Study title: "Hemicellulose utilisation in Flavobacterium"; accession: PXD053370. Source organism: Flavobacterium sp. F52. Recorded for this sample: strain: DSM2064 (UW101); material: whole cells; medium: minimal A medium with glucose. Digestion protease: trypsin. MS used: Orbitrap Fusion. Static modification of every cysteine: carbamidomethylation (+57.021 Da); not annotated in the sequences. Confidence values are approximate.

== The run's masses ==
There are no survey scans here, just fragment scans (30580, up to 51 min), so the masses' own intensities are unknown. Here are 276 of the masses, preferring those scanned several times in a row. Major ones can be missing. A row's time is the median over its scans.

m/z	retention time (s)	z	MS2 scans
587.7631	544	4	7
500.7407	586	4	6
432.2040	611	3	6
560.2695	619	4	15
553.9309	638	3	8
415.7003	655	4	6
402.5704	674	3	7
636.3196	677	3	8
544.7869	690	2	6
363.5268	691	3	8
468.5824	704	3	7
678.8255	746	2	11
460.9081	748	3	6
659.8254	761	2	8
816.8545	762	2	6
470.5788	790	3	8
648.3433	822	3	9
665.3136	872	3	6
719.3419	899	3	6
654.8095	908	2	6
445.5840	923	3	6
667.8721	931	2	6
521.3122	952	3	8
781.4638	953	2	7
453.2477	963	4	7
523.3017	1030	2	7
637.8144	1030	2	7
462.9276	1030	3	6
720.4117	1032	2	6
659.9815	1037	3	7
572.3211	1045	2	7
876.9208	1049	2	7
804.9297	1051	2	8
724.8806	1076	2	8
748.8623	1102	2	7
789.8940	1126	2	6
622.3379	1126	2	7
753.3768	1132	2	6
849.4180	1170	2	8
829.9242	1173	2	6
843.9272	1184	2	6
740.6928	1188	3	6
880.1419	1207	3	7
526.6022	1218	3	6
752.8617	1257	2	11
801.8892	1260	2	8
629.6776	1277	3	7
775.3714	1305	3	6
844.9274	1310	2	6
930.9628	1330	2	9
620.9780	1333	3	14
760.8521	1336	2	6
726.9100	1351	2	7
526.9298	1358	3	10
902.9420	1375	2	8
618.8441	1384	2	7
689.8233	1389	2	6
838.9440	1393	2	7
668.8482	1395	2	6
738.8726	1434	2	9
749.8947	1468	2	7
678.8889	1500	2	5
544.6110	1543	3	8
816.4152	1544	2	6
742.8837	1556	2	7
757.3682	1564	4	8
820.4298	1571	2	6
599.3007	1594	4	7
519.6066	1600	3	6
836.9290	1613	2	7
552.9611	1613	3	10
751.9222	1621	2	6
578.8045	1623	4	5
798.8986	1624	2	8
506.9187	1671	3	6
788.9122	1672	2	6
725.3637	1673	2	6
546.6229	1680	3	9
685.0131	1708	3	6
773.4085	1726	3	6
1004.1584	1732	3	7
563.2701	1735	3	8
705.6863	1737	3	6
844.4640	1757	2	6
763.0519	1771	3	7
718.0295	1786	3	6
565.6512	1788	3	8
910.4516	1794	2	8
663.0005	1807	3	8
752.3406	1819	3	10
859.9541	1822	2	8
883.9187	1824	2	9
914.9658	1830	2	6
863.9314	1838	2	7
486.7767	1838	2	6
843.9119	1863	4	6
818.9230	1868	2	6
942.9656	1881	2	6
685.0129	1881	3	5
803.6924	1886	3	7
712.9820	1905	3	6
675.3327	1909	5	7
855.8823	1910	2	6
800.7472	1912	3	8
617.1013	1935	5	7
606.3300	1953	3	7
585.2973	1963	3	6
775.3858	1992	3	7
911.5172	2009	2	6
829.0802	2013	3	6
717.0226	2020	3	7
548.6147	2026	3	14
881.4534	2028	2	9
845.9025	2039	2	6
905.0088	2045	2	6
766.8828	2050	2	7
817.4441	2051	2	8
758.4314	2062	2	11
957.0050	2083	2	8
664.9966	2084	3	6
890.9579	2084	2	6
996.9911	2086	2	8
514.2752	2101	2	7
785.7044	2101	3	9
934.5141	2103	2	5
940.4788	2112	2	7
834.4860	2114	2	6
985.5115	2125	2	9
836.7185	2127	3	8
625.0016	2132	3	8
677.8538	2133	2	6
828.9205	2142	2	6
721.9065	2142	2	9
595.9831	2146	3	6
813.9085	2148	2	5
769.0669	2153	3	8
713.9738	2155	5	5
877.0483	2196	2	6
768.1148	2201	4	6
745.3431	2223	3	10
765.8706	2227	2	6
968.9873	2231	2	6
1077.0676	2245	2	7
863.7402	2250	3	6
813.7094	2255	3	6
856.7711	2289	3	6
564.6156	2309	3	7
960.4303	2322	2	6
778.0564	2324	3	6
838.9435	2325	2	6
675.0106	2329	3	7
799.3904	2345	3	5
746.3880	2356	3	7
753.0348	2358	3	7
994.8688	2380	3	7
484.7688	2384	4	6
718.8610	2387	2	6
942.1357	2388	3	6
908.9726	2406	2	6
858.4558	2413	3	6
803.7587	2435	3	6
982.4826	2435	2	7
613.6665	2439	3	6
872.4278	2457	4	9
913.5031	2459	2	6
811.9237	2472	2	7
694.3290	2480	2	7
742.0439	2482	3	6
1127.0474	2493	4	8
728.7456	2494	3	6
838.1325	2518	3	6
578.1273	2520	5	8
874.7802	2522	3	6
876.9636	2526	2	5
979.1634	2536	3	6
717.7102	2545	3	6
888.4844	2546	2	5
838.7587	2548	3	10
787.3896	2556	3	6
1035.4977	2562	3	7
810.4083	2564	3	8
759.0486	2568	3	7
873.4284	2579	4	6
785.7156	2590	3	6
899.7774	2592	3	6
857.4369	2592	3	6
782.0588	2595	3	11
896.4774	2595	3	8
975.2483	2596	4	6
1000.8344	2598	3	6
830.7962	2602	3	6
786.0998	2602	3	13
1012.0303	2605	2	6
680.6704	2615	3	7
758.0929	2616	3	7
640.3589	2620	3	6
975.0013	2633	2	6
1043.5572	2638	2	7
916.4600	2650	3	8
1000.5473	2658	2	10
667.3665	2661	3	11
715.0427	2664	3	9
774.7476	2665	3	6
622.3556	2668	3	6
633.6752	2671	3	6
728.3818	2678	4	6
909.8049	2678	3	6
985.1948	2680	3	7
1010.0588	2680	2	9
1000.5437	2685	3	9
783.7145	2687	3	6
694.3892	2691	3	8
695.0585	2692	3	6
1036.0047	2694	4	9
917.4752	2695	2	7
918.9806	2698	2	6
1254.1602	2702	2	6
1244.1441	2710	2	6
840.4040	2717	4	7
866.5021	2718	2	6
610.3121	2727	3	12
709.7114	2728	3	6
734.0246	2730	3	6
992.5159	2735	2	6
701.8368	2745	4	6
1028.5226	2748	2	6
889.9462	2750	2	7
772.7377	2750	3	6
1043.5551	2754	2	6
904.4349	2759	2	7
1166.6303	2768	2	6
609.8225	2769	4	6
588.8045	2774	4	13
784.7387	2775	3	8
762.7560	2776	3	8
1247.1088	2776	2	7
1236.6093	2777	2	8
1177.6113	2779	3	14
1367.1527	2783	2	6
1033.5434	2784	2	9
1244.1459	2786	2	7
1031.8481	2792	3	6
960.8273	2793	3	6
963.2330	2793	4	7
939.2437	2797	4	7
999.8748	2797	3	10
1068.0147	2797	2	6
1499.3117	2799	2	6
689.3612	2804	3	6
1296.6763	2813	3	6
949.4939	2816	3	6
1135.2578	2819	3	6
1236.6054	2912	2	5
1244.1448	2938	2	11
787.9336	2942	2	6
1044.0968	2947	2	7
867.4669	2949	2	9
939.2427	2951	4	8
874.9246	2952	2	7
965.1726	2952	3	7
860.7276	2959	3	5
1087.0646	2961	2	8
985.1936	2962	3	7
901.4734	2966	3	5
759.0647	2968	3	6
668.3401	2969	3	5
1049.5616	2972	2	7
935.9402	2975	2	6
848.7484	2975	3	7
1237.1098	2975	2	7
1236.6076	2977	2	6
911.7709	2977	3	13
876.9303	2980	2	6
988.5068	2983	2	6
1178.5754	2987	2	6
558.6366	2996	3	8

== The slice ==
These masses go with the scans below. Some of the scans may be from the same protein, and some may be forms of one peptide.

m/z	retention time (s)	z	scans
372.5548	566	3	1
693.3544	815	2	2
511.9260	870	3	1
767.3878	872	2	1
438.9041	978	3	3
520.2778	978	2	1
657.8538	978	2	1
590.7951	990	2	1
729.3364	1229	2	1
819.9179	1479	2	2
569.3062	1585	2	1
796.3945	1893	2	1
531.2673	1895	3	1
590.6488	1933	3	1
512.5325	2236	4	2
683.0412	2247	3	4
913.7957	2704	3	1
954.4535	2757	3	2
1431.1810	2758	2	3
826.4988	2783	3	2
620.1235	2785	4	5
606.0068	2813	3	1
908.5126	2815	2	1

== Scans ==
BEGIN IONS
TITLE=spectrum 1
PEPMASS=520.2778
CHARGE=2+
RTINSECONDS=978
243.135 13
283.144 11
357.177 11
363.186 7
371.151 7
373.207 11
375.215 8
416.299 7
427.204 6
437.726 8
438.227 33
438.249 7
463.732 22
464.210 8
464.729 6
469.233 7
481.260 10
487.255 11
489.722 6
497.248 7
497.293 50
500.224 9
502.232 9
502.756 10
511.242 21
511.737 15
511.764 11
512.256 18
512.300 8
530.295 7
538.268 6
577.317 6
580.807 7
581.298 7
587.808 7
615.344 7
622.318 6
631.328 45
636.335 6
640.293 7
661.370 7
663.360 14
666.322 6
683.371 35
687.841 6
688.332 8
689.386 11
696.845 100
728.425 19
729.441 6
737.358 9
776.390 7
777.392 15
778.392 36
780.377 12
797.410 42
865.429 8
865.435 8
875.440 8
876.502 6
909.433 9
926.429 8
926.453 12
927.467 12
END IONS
Ion assignments: {"b2": 243.135, "b3": 357.177, "y7²⁺": 463.732, "y4": 497.293, "precursor-NH3²⁺": 511.764, "y5": 683.371, "y6": 797.410, "b7": 865.429, "y7-NH3": 909.433, "y7": 926.453}
Candidate: LENWGHKR, fairly high
From: Glycosyl transferase family 2 (BB050_00139, A0AAC9GGC1, Flavobacterium anhuiense)

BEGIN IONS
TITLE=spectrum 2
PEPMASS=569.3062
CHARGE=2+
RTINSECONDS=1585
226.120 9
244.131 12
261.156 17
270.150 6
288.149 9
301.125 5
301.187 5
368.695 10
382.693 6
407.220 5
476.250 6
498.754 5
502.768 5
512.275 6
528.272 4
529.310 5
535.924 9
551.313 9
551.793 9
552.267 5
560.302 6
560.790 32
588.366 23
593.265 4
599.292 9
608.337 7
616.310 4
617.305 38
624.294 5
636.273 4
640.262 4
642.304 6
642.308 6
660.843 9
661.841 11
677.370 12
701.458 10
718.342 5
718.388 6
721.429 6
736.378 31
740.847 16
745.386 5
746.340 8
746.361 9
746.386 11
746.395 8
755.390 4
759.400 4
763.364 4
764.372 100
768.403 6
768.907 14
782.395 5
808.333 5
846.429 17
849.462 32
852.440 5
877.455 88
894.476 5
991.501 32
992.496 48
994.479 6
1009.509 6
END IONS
Ion assignments: {"y2-NH3": 244.131, "y2": 261.156, "b2": 288.149, "b6²⁺": 382.693, "precursor-H2O²⁺": 560.302, "precursor-NH3²⁺": 560.790, "b5-H2O": 599.292, "y5": 608.337, "b5": 617.305, "y6": 721.429, "a6": 736.378, "b6-H2O": 746.361, "b6": 764.372, "a7": 849.462, "b7": 877.455, "b8": 991.501}
Candidate: MRELSFLNK, high
From: DNA gyrase subunit B (gyrB_2, A0A1G5EI37, Flavobacterium anhuiense)

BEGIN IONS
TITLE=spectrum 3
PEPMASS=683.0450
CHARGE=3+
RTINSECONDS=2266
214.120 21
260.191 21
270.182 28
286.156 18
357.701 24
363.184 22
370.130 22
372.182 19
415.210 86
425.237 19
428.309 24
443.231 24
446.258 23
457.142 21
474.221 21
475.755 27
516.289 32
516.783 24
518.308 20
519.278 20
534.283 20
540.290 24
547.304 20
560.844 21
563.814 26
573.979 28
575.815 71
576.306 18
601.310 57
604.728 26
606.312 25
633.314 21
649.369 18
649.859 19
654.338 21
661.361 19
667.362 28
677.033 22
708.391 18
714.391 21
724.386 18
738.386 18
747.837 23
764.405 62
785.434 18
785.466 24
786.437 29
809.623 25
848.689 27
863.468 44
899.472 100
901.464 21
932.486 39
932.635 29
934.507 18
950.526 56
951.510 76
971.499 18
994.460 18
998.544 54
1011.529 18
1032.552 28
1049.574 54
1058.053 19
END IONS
Ion assignments: {"int. GVG": 214.120, "y6²⁺": 357.701, "y3": 415.210, "b11²⁺": 475.755, "b12-H2O²⁺": 516.289, "y5": 601.310, "b15²⁺": 667.362, "precursor-H2O³⁺": 677.033, "y6": 714.391, "b9": 764.405, "y7": 785.434, "b10": 863.468, "y8": 899.472, "b11-H2O": 932.486, "y9": 998.544, "b12": 1049.574}
Candidate: VSGGLHGVGVSVVNALSVHMK, fairly high
From: DNA gyrase subunit B (gyrB_2, A0A1G5EI37, Flavobacterium anhuiense)

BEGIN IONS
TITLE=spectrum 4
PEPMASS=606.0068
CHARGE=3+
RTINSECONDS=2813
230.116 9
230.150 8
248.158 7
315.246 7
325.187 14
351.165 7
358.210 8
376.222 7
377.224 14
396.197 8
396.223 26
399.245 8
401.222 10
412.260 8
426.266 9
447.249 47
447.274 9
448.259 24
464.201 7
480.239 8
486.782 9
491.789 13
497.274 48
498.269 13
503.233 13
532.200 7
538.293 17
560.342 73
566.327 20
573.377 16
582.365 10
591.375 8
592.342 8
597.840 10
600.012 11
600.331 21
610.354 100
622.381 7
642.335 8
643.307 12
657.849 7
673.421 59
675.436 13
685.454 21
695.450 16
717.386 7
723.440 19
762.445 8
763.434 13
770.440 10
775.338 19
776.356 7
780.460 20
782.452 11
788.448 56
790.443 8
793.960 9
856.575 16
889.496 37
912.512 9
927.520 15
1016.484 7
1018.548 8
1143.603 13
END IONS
Ion assignments: {"y2-H2O": 230.150, "y2": 248.158, "int. PLN": 325.187, "y3-H2O": 358.210, "y3": 376.222, "int. PLNA": 396.223, "y4": 447.249, "b5-NH3": 480.239, "b5": 497.274, "y10-H2O²⁺": 538.293, "y5": 560.342, "b6-H2O": 592.342, "precursor-H2O³⁺": 600.012, "precursor-NH3³⁺": 600.331, "b6": 610.354, "y6": 673.421, "b7": 723.440, "b8-H2O": 762.445, "b8-NH3": 763.434, "y7-H2O": 770.440, "b8": 780.460, "y7": 788.448, "y8": 889.496, "b9": 927.520, "y9-H2O": 1018.548, "b11": 1143.603}
Candidate: TPLNAIIGFTDLLAQTK, fairly high
From: Sensory/regulatory protein RpfC (luxQ, A0AAC9GK09, Flavobacterium anhuiense)

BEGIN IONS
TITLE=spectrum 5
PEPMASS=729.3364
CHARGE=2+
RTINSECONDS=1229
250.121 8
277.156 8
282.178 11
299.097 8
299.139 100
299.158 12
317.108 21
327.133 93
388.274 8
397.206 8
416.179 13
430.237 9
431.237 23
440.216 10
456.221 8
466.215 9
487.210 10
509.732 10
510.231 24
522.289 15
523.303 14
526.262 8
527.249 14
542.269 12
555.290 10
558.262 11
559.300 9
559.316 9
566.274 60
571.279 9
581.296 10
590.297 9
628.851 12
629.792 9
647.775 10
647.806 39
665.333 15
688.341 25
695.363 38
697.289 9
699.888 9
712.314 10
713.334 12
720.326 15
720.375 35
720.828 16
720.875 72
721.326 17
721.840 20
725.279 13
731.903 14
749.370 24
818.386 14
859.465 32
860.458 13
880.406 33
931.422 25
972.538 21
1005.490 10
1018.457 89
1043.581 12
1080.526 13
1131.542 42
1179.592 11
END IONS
Ion assignments: {"y2-NH3": 277.156, "a2": 299.139, "b2": 327.133, "y3": 431.237, "b3": 440.216, "y7²⁺": 466.215, "y8²⁺": 509.732, "b4": 527.249, "y4-NH3": 542.269, "y4": 559.300, "y9²⁺": 566.274, "b10-NH3²⁺": 647.775, "y10²⁺": 647.806, "y5": 688.341, "precursor-H2O²⁺": 720.326, "precursor-NH3²⁺": 720.828, "precursor-NH3²⁺ isotope": 721.326, "y7": 931.422, "y8": 1018.457, "y9": 1131.542}
Candidate: YYLSNEEQHFK, high
From: Uncharacterized protein (NU08_1020, A0A444W3A4, Flavobacterium anhuiense)

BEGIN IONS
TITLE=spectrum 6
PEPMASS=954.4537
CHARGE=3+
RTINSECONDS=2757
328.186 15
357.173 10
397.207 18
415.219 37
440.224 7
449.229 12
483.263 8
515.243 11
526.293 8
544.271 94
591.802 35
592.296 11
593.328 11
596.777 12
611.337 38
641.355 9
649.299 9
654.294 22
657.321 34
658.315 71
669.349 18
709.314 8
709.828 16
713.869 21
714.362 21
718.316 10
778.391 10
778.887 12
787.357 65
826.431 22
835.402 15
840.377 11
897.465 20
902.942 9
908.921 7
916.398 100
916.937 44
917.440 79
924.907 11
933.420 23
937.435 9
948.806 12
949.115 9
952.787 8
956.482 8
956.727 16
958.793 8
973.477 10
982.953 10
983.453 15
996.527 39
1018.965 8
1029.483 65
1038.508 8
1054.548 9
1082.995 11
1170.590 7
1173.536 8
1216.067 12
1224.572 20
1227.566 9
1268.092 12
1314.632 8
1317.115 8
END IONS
Ion assignments: {"b3": 328.186, "int. LEN": 357.173, "b4-H2O": 397.207, "b4": 415.219, "y9²⁺": 515.243, "y5": 544.271, "b6-H2O": 593.328, "y10²⁺": 596.777, "b6": 611.337, "y6": 658.315, "y12-H2O²⁺": 709.314, "y12²⁺": 718.316, "y7": 787.357, "b8": 826.431, "y14²⁺": 840.377, "b9": 897.465, "y8": 916.398, "y16-NH3²⁺": 924.907, "y16²⁺": 933.420, "y17²⁺": 982.953, "y17²⁺ isotope": 983.453, "b10": 996.527, "y9": 1029.483, "y24²⁺": 1317.115}
Candidate: EVVSPVSQAVGEMLENYLEENPNDAK, high
From: DNA gyrase subunit B (gyrB_2, A0A1G5EI37, Flavobacterium anhuiense)

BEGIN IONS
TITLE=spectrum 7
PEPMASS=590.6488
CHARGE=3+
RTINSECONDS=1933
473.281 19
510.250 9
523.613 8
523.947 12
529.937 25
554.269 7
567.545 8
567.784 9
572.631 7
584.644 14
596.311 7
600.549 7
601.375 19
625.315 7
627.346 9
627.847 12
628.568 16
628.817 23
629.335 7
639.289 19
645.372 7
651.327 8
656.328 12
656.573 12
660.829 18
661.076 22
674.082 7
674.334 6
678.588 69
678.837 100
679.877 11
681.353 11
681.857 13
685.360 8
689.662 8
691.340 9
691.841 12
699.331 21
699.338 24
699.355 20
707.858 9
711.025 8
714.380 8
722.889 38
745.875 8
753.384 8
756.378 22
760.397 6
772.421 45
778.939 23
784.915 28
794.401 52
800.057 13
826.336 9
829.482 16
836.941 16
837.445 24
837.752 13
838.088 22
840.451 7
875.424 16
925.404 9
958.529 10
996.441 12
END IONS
Ion assignments: {"y4": 473.281, "precursor-H2O³⁺": 584.644, "y5": 601.375, "y11-NH3²⁺": 627.346, "y11-NH3²⁺ isotope": 627.847, "b7": 699.331, "y13-NH3²⁺": 714.380, "y13²⁺": 722.889, "y14²⁺": 772.421, "b8-H2O": 794.401, "y7": 829.482, "y15²⁺": 836.941, "y15²⁺ isotope": 837.445, "y8": 958.529}
Candidate: PEVSSQALEDLKVQAR, high

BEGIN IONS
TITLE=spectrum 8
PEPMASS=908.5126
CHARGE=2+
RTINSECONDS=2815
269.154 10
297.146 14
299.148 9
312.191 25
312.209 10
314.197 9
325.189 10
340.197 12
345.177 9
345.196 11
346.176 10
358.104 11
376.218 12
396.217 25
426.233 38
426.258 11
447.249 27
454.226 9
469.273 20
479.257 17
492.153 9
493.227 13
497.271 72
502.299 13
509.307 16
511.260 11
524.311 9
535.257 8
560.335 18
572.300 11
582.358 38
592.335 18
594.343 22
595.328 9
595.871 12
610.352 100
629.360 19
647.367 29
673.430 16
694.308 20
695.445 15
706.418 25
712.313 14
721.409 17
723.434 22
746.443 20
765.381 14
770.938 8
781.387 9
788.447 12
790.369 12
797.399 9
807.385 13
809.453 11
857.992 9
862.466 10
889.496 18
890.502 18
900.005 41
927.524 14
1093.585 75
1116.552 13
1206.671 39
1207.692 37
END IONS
Same neutral mass as scan 4, at another charge and at about the same time. The peaks in common include scan 4's b7, b9, y3, y4, y5, y6, y7 and y8.
Ion assignments: {"b3": 312.191, "y3": 376.218, "b4": 426.233, "y4": 447.249, "a5": 469.273, "b5-H2O": 479.257, "b5": 497.271, "int. PLNAI": 509.307, "y5": 560.335, "a6": 582.358, "b6-H2O": 592.335, "y11-NH3²⁺": 595.328, "b6": 610.352, "y6": 673.430, "a7": 695.445, "b7-NH3": 706.418, "b7": 723.434, "y7": 788.447, "y15²⁺": 809.453, "y16²⁺": 857.992, "y8": 889.496, "y8 isotope": 890.502, "precursor-NH3²⁺": 900.005, "b9": 927.524, "y10": 1093.585, "y11": 1206.671}
Candidate: TPLNAIIGFTDLLAQTK, high
From: Sensory/regulatory protein RpfC (luxQ, A0AAC9GK09, Flavobacterium anhuiense)

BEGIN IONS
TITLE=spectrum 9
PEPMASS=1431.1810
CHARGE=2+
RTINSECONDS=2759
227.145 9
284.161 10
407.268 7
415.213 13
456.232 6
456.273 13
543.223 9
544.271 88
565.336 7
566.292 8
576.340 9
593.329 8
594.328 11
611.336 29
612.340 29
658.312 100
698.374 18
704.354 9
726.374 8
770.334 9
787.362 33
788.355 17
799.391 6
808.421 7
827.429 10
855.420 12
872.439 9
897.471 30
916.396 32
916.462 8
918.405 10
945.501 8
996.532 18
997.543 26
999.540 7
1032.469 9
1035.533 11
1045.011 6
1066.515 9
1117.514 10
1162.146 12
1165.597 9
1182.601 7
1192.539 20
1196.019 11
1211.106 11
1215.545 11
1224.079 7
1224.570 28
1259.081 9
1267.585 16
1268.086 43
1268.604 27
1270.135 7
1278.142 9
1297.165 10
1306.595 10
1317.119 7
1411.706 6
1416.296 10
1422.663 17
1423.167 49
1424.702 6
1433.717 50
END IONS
Same neutral mass as scan 6, at another charge and at about the same time. Shared peaks include scan 6's b6, b9, b10, y5, y6, y7, y8 and y24²⁺.
Ion assignments: {"int. VSP": 284.161, "b4": 415.213, "y5": 544.271, "b6-H2O": 593.329, "b6": 611.336, "y6": 658.312, "b7": 698.374, "y7-NH3": 770.334, "y7": 787.362, "b8-H2O": 808.421, "b9": 897.471, "y8": 916.396, "b10": 996.532, "b11-H2O": 1035.533, "y20-NH3²⁺": 1117.514, "b12": 1182.601, "y10": 1192.539, "y22-NH3²⁺": 1215.545, "y22²⁺": 1224.079, "y23-NH3²⁺": 1259.081, "y23²⁺": 1267.585, "y23²⁺ isotope": 1268.086, "y11": 1306.595, "y24²⁺": 1317.119, "precursor-NH3²⁺": 1422.663, "precursor-NH3²⁺ isotope": 1423.167}
Candidate: EVVSPVSQAVGEMLENYLEENPNDAK, high
From: DNA gyrase subunit B (gyrB_2, A0A1G5EI37, Flavobacterium anhuiense)

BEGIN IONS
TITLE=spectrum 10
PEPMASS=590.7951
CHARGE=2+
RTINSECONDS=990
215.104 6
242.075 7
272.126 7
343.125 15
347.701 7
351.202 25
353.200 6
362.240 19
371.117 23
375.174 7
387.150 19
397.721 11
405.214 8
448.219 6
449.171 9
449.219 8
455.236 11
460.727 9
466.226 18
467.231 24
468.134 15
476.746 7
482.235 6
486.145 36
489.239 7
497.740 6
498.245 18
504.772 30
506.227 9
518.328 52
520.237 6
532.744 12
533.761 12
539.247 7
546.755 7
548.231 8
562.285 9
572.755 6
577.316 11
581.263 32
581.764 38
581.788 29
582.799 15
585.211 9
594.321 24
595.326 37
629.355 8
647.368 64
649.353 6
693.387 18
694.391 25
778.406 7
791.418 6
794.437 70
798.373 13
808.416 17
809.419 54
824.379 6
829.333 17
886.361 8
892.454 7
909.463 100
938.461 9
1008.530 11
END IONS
Ion assignments: {"b3": 272.126, "y3": 362.240, "b4": 387.150, "y7²⁺": 397.721, "y8²⁺": 455.236, "y9²⁺": 504.772, "y5": 518.328, "y10²⁺": 562.285, "precursor-H2O²⁺": 581.788, "y6-H2O": 629.355, "y6": 647.368, "y7": 794.437, "y8": 909.463, "y9": 1008.530}
Candidate: GDVDFEGVSKK, high

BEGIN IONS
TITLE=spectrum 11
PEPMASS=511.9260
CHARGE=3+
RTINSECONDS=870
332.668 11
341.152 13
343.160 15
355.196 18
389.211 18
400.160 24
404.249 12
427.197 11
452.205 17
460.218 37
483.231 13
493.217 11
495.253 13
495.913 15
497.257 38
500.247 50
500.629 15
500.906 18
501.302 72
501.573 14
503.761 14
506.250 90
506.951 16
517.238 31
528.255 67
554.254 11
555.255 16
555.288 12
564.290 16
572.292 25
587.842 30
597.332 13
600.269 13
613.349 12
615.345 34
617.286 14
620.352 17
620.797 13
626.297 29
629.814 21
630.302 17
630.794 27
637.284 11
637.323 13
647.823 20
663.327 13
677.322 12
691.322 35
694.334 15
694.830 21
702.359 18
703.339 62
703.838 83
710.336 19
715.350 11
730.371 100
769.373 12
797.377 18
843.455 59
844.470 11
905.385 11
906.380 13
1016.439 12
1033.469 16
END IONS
Ion assignments: {"int. LDN": 343.160, "int. PEK": 355.196, "int. FDH": 400.160, "y3": 404.249, "b7²⁺": 460.218, "y8-NH3²⁺": 495.253, "y4": 501.302, "y8²⁺": 503.761, "precursor-NH3³⁺": 506.250, "b8²⁺": 517.238, "b4": 528.255, "y9²⁺": 572.292, "y5-H2O": 597.332, "y5": 615.345, "y10-H2O²⁺": 620.797, "a5": 663.327, "b5": 691.322, "b11²⁺": 694.334, "y11-NH3²⁺": 694.830, "y11²⁺": 703.339, "y11²⁺ isotope": 703.838, "y6": 730.371, "y7": 843.455, "b8-NH3": 1016.439, "b8": 1033.469}
Candidate: KFDHYLDNPEKK, high
From: Glycosyl transferase family 2 (BB050_00139, A0AAC9GGC1, Flavobacterium anhuiense)

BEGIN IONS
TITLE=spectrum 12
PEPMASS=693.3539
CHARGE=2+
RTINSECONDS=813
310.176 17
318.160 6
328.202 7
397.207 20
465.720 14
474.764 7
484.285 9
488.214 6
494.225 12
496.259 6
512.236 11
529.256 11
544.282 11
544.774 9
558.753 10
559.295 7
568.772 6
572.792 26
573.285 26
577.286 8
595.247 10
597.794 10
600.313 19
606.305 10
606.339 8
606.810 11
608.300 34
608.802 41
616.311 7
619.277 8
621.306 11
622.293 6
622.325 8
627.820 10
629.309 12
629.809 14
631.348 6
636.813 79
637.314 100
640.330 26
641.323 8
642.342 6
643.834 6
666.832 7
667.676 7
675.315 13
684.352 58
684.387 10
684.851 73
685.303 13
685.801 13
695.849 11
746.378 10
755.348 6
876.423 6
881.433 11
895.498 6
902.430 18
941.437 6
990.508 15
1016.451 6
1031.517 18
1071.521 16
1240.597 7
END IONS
Ion assignments: {"y2": 310.176, "y3": 397.207, "b6": 484.285, "y4-H2O": 494.225, "y4": 512.236, "y9²⁺": 544.282, "y10²⁺": 572.792, "y11²⁺": 608.300, "y11²⁺ isotope": 608.802, "y5-H2O": 622.325, "y12-H2O²⁺": 627.820, "b7": 631.348, "y12²⁺": 636.813, "y12²⁺ isotope": 637.314, "y5": 640.330, "precursor-H2O²⁺": 684.352, "precursor-NH3²⁺": 684.851, "b8": 746.378, "y6": 755.348, "y7": 902.430}
Candidate: IGAGGKFDKDSYK, high
From: DNA gyrase subunit B (gyrB_2, A0A1G5EI37, Flavobacterium anhuiense)

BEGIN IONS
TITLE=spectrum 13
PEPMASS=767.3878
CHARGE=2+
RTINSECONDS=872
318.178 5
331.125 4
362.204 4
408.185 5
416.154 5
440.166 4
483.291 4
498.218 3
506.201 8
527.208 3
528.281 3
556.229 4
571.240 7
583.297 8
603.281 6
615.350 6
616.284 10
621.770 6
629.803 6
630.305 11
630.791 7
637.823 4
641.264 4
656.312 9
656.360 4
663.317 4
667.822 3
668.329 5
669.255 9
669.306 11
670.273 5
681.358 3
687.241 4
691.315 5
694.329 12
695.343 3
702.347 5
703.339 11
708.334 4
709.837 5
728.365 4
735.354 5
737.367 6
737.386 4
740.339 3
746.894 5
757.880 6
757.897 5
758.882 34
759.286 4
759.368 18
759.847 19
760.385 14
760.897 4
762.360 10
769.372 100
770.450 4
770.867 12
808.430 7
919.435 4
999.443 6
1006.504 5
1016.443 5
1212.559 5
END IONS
Same neutral mass as scan 11, in a different charge state and at about the same time. The peaks in common include scan 11's b5, b11²⁺, y5 and y11²⁺.
Ion assignments: {"y4-H2O": 483.291, "y5": 615.350, "b10-NH3²⁺": 621.770, "y10²⁺": 629.803, "a5": 663.317, "b5": 691.315, "b11²⁺": 694.329, "y11²⁺": 703.339, "precursor-NH3²⁺": 758.882, "b7": 919.435, "y8": 1006.504, "b8-NH3": 1016.443}
Candidate: KFDHYLDNPEKK, high
From: Glycosyl transferase family 2 (BB050_00139, A0AAC9GGC1, Flavobacterium anhuiense)

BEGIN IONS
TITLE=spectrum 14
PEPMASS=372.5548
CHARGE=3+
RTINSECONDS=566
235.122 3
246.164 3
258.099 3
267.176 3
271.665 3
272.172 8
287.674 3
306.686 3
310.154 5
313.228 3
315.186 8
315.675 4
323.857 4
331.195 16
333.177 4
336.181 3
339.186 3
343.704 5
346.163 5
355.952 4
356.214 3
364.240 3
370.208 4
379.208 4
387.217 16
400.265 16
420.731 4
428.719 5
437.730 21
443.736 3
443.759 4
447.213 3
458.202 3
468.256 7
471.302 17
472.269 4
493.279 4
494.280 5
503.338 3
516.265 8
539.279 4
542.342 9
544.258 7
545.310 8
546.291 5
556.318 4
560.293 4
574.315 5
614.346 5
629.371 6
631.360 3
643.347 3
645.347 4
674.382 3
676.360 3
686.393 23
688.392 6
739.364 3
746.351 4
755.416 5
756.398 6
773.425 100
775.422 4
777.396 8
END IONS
Ion assignments: {"y2": 272.172, "y6²⁺": 315.186, "y7²⁺": 343.704, "y8²⁺": 387.217, "y3": 400.265, "y9²⁺": 443.759, "y4": 471.302, "y10²⁺": 494.280, "y5": 542.342, "b6-H2O": 556.318, "b6": 574.315, "y6": 629.371, "b7": 645.347, "y7": 686.393, "y8-H2O": 755.416, "y8-NH3": 756.398, "y8": 773.425}
Candidate: KTISGSAAKPR, high

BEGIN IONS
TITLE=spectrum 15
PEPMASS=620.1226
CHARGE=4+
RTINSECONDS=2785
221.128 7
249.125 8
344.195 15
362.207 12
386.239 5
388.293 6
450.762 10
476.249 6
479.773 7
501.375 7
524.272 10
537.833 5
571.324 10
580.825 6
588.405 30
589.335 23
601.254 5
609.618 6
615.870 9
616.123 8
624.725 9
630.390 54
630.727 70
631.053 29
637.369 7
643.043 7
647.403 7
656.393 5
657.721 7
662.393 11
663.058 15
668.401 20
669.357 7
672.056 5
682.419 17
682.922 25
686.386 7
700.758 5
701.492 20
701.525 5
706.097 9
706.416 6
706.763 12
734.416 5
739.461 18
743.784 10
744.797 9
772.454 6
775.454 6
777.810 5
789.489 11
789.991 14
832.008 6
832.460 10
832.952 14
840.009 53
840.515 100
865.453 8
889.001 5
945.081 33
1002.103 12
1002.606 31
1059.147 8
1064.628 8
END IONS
Ion assignments: {"a2": 221.128, "b2": 249.125, "b3-H2O": 344.195, "b3": 362.207, "y3": 388.293, "y4": 501.375, "b5-H2O": 571.324, "y5": 588.405, "b5": 589.335, "precursor-NH3⁴⁺": 615.870, "precursor-NH3⁴⁺ isotope": 616.123, "y17³⁺": 630.390, "y17³⁺ isotope": 630.727, "y18³⁺": 668.401, "b6-NH3": 669.357, "y12²⁺": 682.419, "y12²⁺ isotope": 682.922, "b6": 686.386, "y6": 701.492, "y19³⁺": 706.097, "y20³⁺": 743.784, "y14²⁺": 789.489, "y14²⁺ isotope": 789.991, "b15²⁺": 832.460, "y15²⁺": 840.009, "y15²⁺ isotope": 840.515, "b16²⁺": 889.001, "y17²⁺": 945.081, "y18²⁺": 1002.103}
Candidate: FTILNPLTTIAHINNILSIIKK, high

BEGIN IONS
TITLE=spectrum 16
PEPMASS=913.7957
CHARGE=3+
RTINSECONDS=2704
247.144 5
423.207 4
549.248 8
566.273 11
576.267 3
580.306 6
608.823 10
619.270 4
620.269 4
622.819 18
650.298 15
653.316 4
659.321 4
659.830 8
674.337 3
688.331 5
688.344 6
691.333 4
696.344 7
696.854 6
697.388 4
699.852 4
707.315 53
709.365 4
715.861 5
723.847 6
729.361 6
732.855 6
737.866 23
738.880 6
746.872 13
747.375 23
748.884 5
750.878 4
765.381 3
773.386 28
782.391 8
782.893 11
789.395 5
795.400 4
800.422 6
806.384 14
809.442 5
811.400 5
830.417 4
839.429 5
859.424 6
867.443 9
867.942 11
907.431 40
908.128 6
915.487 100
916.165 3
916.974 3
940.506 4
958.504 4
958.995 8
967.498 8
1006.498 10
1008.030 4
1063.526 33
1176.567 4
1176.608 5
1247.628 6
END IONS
Ion assignments: {"b2": 247.144, "y5": 549.248, "b9²⁺": 566.273, "b5": 619.270, "b10²⁺": 622.819, "y6": 650.298, "b11²⁺": 696.344, "y7": 707.315, "b12-H2O²⁺": 737.866, "b12²⁺": 746.872, "b12²⁺ isotope": 747.375, "b13-H2O²⁺": 773.386, "b13²⁺": 782.391, "b13²⁺ isotope": 782.893, "y8": 806.384, "b14-NH3²⁺": 830.417, "b15²⁺": 867.443, "b15²⁺ isotope": 867.942, "y9": 907.431, "precursor-NH3³⁺": 908.128, "b16²⁺": 916.974, "b17-H2O²⁺": 958.504, "b17-NH3²⁺": 958.995, "b17²⁺": 967.498, "y10": 1006.498, "b18-H2O²⁺": 1008.030, "y11": 1063.526, "y12": 1176.608, "y13": 1247.628}
Candidate: VFENEEIRNIFTALGVTVGTAEDSK, high
From: DNA gyrase subunit B (gyrB_2, A0A1G5EI37, Flavobacterium anhuiense)

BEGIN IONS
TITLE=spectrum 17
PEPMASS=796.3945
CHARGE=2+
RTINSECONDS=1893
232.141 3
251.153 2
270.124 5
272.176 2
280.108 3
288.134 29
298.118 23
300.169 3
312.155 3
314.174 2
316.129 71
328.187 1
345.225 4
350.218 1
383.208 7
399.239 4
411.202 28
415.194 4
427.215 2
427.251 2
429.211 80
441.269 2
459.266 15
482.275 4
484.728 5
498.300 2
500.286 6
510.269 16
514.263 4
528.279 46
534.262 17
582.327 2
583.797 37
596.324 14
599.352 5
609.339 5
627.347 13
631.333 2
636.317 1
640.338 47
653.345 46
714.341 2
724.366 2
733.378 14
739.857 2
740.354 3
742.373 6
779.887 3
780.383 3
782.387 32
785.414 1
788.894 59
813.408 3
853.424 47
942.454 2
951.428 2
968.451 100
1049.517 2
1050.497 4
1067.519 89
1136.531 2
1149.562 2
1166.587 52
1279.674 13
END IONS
Ion assignments: {"b2": 251.153, "b3": 350.218, "b12-H2O²⁺": 714.341, "y12²⁺": 739.857, "y12²⁺ isotope": 740.354}
Candidate: IHVGFLFSHDYEK, fairly high
From: Glycosyl transferase family 2 (BB050_00139, A0AAC9GGC1, Flavobacterium anhuiense)

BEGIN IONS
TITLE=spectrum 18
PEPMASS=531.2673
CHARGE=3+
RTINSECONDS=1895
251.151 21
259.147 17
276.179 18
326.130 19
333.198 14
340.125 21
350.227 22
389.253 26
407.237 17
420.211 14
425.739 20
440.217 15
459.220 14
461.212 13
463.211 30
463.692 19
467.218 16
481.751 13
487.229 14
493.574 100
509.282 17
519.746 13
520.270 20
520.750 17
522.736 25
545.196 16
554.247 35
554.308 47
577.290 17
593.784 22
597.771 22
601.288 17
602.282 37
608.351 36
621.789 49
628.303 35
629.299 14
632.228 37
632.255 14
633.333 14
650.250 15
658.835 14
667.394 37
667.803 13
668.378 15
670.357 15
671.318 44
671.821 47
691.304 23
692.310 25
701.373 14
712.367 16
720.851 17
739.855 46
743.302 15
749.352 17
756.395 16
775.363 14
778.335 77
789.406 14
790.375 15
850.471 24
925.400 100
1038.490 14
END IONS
Ion assignments: {"b2": 251.151, "int. SHD": 340.125, "b4": 407.237, "y7²⁺": 463.211, "y12³⁺": 493.574, "y8²⁺": 519.746, "int. HDYE": 545.196, "y4": 554.247, "b5": 554.308, "b10²⁺": 577.290, "y10²⁺": 621.789, "b11²⁺": 658.835, "b6": 667.394, "y11²⁺": 671.318, "y11²⁺ isotope": 671.821, "y5": 691.304, "y12²⁺": 739.855, "y6": 778.335, "y7": 925.400, "y8": 1038.490}
Candidate: IHVGFLFSHDYEK, high
From: Glycosyl transferase family 2 (BB050_00139, A0AAC9GGC1, Flavobacterium anhuiense)

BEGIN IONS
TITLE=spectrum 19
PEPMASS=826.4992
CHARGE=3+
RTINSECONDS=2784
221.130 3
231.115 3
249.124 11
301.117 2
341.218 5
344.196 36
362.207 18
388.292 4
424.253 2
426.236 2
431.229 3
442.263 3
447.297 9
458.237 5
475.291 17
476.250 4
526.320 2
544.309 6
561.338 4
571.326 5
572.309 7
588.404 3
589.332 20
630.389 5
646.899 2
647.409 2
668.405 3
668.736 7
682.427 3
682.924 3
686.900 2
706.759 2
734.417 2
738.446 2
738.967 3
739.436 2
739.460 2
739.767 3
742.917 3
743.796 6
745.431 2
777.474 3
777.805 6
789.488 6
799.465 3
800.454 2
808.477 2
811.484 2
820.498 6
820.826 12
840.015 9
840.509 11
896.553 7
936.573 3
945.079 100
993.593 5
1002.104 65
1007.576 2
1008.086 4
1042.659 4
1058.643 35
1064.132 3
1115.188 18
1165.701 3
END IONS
The same neutral mass as scan 15, in a different charge state and at about the same time. Recurring here: scan 15's y3, y5, y12²⁺, y14²⁺, y15²⁺, y17²⁺, y18²⁺ and y20³⁺.
Ion assignments: {"a2": 221.130, "b2-H2O": 231.115, "b2": 249.124, "int. ILN": 341.218, "b3-H2O": 344.196, "b3": 362.207, "y3": 388.292, "int. NPLT": 426.236, "int. TILN": 442.263, "a4": 447.297, "b4": 475.291, "int. PLTTI": 526.320, "a5": 561.338, "b5-H2O": 571.326, "b5-NH3": 572.309, "y5": 588.404, "b5": 589.332, "y11²⁺": 646.899, "y12²⁺": 682.427, "y12²⁺ isotope": 682.924, "y13²⁺": 738.967, "y20³⁺": 743.796, "y21³⁺": 777.474, "y21³⁺ isotope": 777.805, "y14²⁺": 789.488, "b7": 799.465, "precursor-H2O³⁺": 820.498, "precursor-NH3³⁺": 820.826, "y15²⁺": 840.015, "y15²⁺ isotope": 840.509, "y16²⁺": 896.553, "y17-NH3²⁺": 936.573, "y17²⁺": 945.079, "y18-NH3²⁺": 993.593, "y18²⁺": 1002.104, "y9": 1042.659, "y19²⁺": 1058.643, "y20²⁺": 1115.188, "y21²⁺": 1165.701}
Candidate: FTILNPLTTIAHINNILSIIKK, high

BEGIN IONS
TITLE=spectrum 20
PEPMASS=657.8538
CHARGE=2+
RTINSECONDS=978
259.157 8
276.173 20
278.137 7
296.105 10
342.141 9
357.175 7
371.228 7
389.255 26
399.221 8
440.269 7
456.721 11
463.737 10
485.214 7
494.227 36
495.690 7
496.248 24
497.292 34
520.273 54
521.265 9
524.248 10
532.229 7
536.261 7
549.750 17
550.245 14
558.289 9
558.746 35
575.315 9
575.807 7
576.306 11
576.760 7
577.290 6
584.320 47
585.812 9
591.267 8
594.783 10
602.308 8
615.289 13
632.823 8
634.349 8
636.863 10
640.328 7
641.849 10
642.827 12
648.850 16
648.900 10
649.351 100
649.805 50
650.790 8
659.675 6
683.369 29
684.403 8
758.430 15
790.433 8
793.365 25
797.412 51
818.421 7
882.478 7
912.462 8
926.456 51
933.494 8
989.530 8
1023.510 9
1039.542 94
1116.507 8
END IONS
Compared with scan 1, this peptide measures about 275.15 Da heavier. The peaks in common include scan 1's y4, y5, y6, y7 and y7²⁺.
Ion assignments: {"b2": 276.173, "int. LEN": 357.175, "int. KLE": 371.228, "b3": 389.255, "y3": 440.269, "y7²⁺": 463.737, "y4": 497.292, "y8²⁺": 520.273, "y9-H2O²⁺": 575.315, "y9-NH3²⁺": 575.807, "y9²⁺": 584.320, "precursor-H2O²⁺": 648.850, "precursor-NH3²⁺": 649.351, "y5": 683.369, "y6": 797.412, "b6": 818.421, "y7": 926.456, "y8": 1039.542}
Candidate: FKLENWGHKR, high
From: Glycosyl transferase family 2 (BB050_00139, A0AAC9GGC1, Flavobacterium anhuiense)

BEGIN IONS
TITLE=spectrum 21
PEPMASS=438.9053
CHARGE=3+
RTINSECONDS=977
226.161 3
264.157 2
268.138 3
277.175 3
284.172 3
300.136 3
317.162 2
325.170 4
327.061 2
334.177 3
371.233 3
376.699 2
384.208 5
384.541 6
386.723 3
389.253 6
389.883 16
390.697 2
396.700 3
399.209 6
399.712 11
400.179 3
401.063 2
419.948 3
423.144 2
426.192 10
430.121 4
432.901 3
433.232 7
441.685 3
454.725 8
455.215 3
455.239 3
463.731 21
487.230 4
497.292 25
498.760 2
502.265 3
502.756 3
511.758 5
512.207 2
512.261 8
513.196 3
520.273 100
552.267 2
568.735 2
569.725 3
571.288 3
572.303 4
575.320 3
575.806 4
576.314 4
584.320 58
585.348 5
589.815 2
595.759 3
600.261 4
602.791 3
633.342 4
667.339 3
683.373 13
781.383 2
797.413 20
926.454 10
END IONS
The same neutral mass as scan 20, at another charge and at about the same time. The peaks in common include that scan's b3, y4, y5, y6, y7, y7²⁺, y8²⁺ and y9²⁺.
Ion assignments: {"b3": 389.253, "y9³⁺": 389.883, "y6-NH3²⁺": 390.697, "y6²⁺": 399.209, "precursor-H2O³⁺": 432.901, "precursor-NH3³⁺": 433.232, "y7-H2O²⁺": 454.725, "y7-NH3²⁺": 455.215, "y7²⁺": 463.731, "y4": 497.292, "y8-NH3²⁺": 511.758, "y8²⁺": 520.273, "y9-H2O²⁺": 575.320, "y9-NH3²⁺": 575.806, "y9²⁺": 584.320, "y5": 683.373, "y6": 797.413, "y7": 926.454}
Candidate: FKLENWGHKR, high
From: Glycosyl transferase family 2 (BB050_00139, A0AAC9GGC1, Flavobacterium anhuiense)

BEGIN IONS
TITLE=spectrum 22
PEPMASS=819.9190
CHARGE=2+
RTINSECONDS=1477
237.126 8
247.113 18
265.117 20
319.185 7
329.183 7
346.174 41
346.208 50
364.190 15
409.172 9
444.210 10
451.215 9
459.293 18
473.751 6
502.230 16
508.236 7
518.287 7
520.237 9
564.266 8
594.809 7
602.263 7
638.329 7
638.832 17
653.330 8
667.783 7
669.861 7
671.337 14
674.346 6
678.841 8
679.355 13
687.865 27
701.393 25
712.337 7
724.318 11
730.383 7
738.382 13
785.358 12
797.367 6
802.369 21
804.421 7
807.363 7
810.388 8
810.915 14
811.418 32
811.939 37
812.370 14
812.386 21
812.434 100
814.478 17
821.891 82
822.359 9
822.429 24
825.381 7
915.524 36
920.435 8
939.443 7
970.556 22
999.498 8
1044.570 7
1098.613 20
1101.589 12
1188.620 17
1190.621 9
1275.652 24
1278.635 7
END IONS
Ion assignments: {"a2": 237.126, "b2": 265.117, "y3-NH3": 329.183, "b3-H2O": 346.174, "y3": 346.208, "b3": 364.190, "b4": 451.215, "y4": 459.293, "b5-H2O": 520.237, "y11²⁺": 594.809, "y12²⁺": 638.329, "y13-NH3²⁺": 679.355, "y13²⁺": 687.865, "y6": 701.393, "b7": 724.318, "y14²⁺": 738.382, "precursor-H2O²⁺": 810.915, "y7": 814.478, "y8": 915.524, "b9-H2O": 920.435, "y9": 1044.570, "y10": 1101.589, "y11": 1188.620, "y12": 1275.652}
Candidate: YTVSSGETINQIAQK, high

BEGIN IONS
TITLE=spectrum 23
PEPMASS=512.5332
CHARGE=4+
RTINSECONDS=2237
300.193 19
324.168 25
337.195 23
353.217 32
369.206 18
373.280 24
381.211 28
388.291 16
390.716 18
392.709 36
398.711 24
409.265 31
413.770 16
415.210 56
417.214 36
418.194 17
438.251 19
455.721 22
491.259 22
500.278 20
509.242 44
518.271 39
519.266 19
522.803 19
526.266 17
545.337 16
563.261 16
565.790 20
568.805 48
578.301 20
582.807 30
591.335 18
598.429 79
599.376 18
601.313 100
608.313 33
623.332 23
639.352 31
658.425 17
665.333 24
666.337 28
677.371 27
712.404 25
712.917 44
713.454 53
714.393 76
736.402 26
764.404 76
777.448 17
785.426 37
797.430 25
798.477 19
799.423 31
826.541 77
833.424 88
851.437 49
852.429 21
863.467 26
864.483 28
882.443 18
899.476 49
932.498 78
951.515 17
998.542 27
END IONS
The same neutral mass as scan 3, in a different charge state and at about the same time. Shared peaks include that scan's b9, b10, y3, y5, y6, y7, y8 and y9.
Ion assignments: {"int. LSV": 300.193, "int. SVH": 324.168, "y3": 415.210, "y9-NH3²⁺": 491.259, "y5": 601.313, "b7": 608.313, "b14-NH3²⁺": 623.332, "y6": 714.393, "b9": 764.404, "y7": 785.426, "b10": 863.467, "y8-NH3": 882.443, "y8": 899.476, "b11-H2O": 932.498, "y9": 998.542}
Candidate: VSGGLHGVGVSVVNALSVHMK, fairly high
From: DNA gyrase subunit B (gyrB_2, A0A1G5EI37, Flavobacterium anhuiense)

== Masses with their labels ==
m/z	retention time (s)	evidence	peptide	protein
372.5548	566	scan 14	KTISGSAAKPR	-
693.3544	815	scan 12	IGAGGKFDKDSYK	DNA gyrase subunit B (A0A1G5EI37)
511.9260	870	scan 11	KFDHYLDNPEKK	Glycosyl transferase family 2 (A0AAC9GGC1)
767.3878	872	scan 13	KFDHYLDNPEKK	Glycosyl transferase family 2 (A0AAC9GGC1)
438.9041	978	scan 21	FKLENWGHKR	Glycosyl transferase family 2 (A0AAC9GGC1)
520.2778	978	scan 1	LENWGHKR	Glycosyl transferase family 2 (A0AAC9GGC1)
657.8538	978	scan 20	FKLENWGHKR	Glycosyl transferase family 2 (A0AAC9GGC1)
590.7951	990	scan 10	GDVDFEGVSKK	-
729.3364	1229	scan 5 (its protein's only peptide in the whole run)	YYLSNEEQHFK	Uncharacterized protein (A0A444W3A4) (rests on one peptide)
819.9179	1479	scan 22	YTVSSGETINQIAQK	-
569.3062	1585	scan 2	MRELSFLNK	DNA gyrase subunit B (A0A1G5EI37)
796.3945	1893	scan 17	IHVGFLFSHDYEK	Glycosyl transferase family 2 (A0AAC9GGC1)
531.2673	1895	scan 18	IHVGFLFSHDYEK	Glycosyl transferase family 2 (A0AAC9GGC1)
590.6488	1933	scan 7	PEVSSQALEDLKVQAR	-
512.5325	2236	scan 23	VSGGLHGVGVSVVNALSVHMK	DNA gyrase subunit B (A0A1G5EI37)
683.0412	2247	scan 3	VSGGLHGVGVSVVNALSVHMK	DNA gyrase subunit B (A0A1G5EI37)
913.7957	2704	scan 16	VFENEEIRNIFTALGVTVGTAEDSK	DNA gyrase subunit B (A0A1G5EI37)
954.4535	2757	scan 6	EVVSPVSQAVGEMLENYLEENPNDAK	DNA gyrase subunit B (A0A1G5EI37)
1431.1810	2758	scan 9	EVVSPVSQAVGEMLENYLEENPNDAK	DNA gyrase subunit B (A0A1G5EI37)
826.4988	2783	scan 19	FTILNPLTTIAHINNILSIIKK	-
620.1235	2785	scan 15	FTILNPLTTIAHINNILSIIKK	-
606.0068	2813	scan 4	TPLNAIIGFTDLLAQTK	luxQ
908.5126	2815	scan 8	TPLNAIIGFTDLLAQTK	luxQ

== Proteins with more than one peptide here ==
- Scans 1, 11, 13, 17, 18, 20 and 21: 4 peptides of Glycosyl transferase family 2 (BB050_00139, A0AAC9GGC1, Flavobacterium anhuiense). These scans cover residues 4-16, 122-133 and 201-210 of its 289 residues.
- Scans 2, 3, 6, 9, 12, 16 and 23: 5 peptides of DNA gyrase subunit B (gyrB_2, A0A1G5EI37, Flavobacterium anhuiense). These scans cover residues 102-135, 195-203, 354-379 and 471-495 of its 646 residues.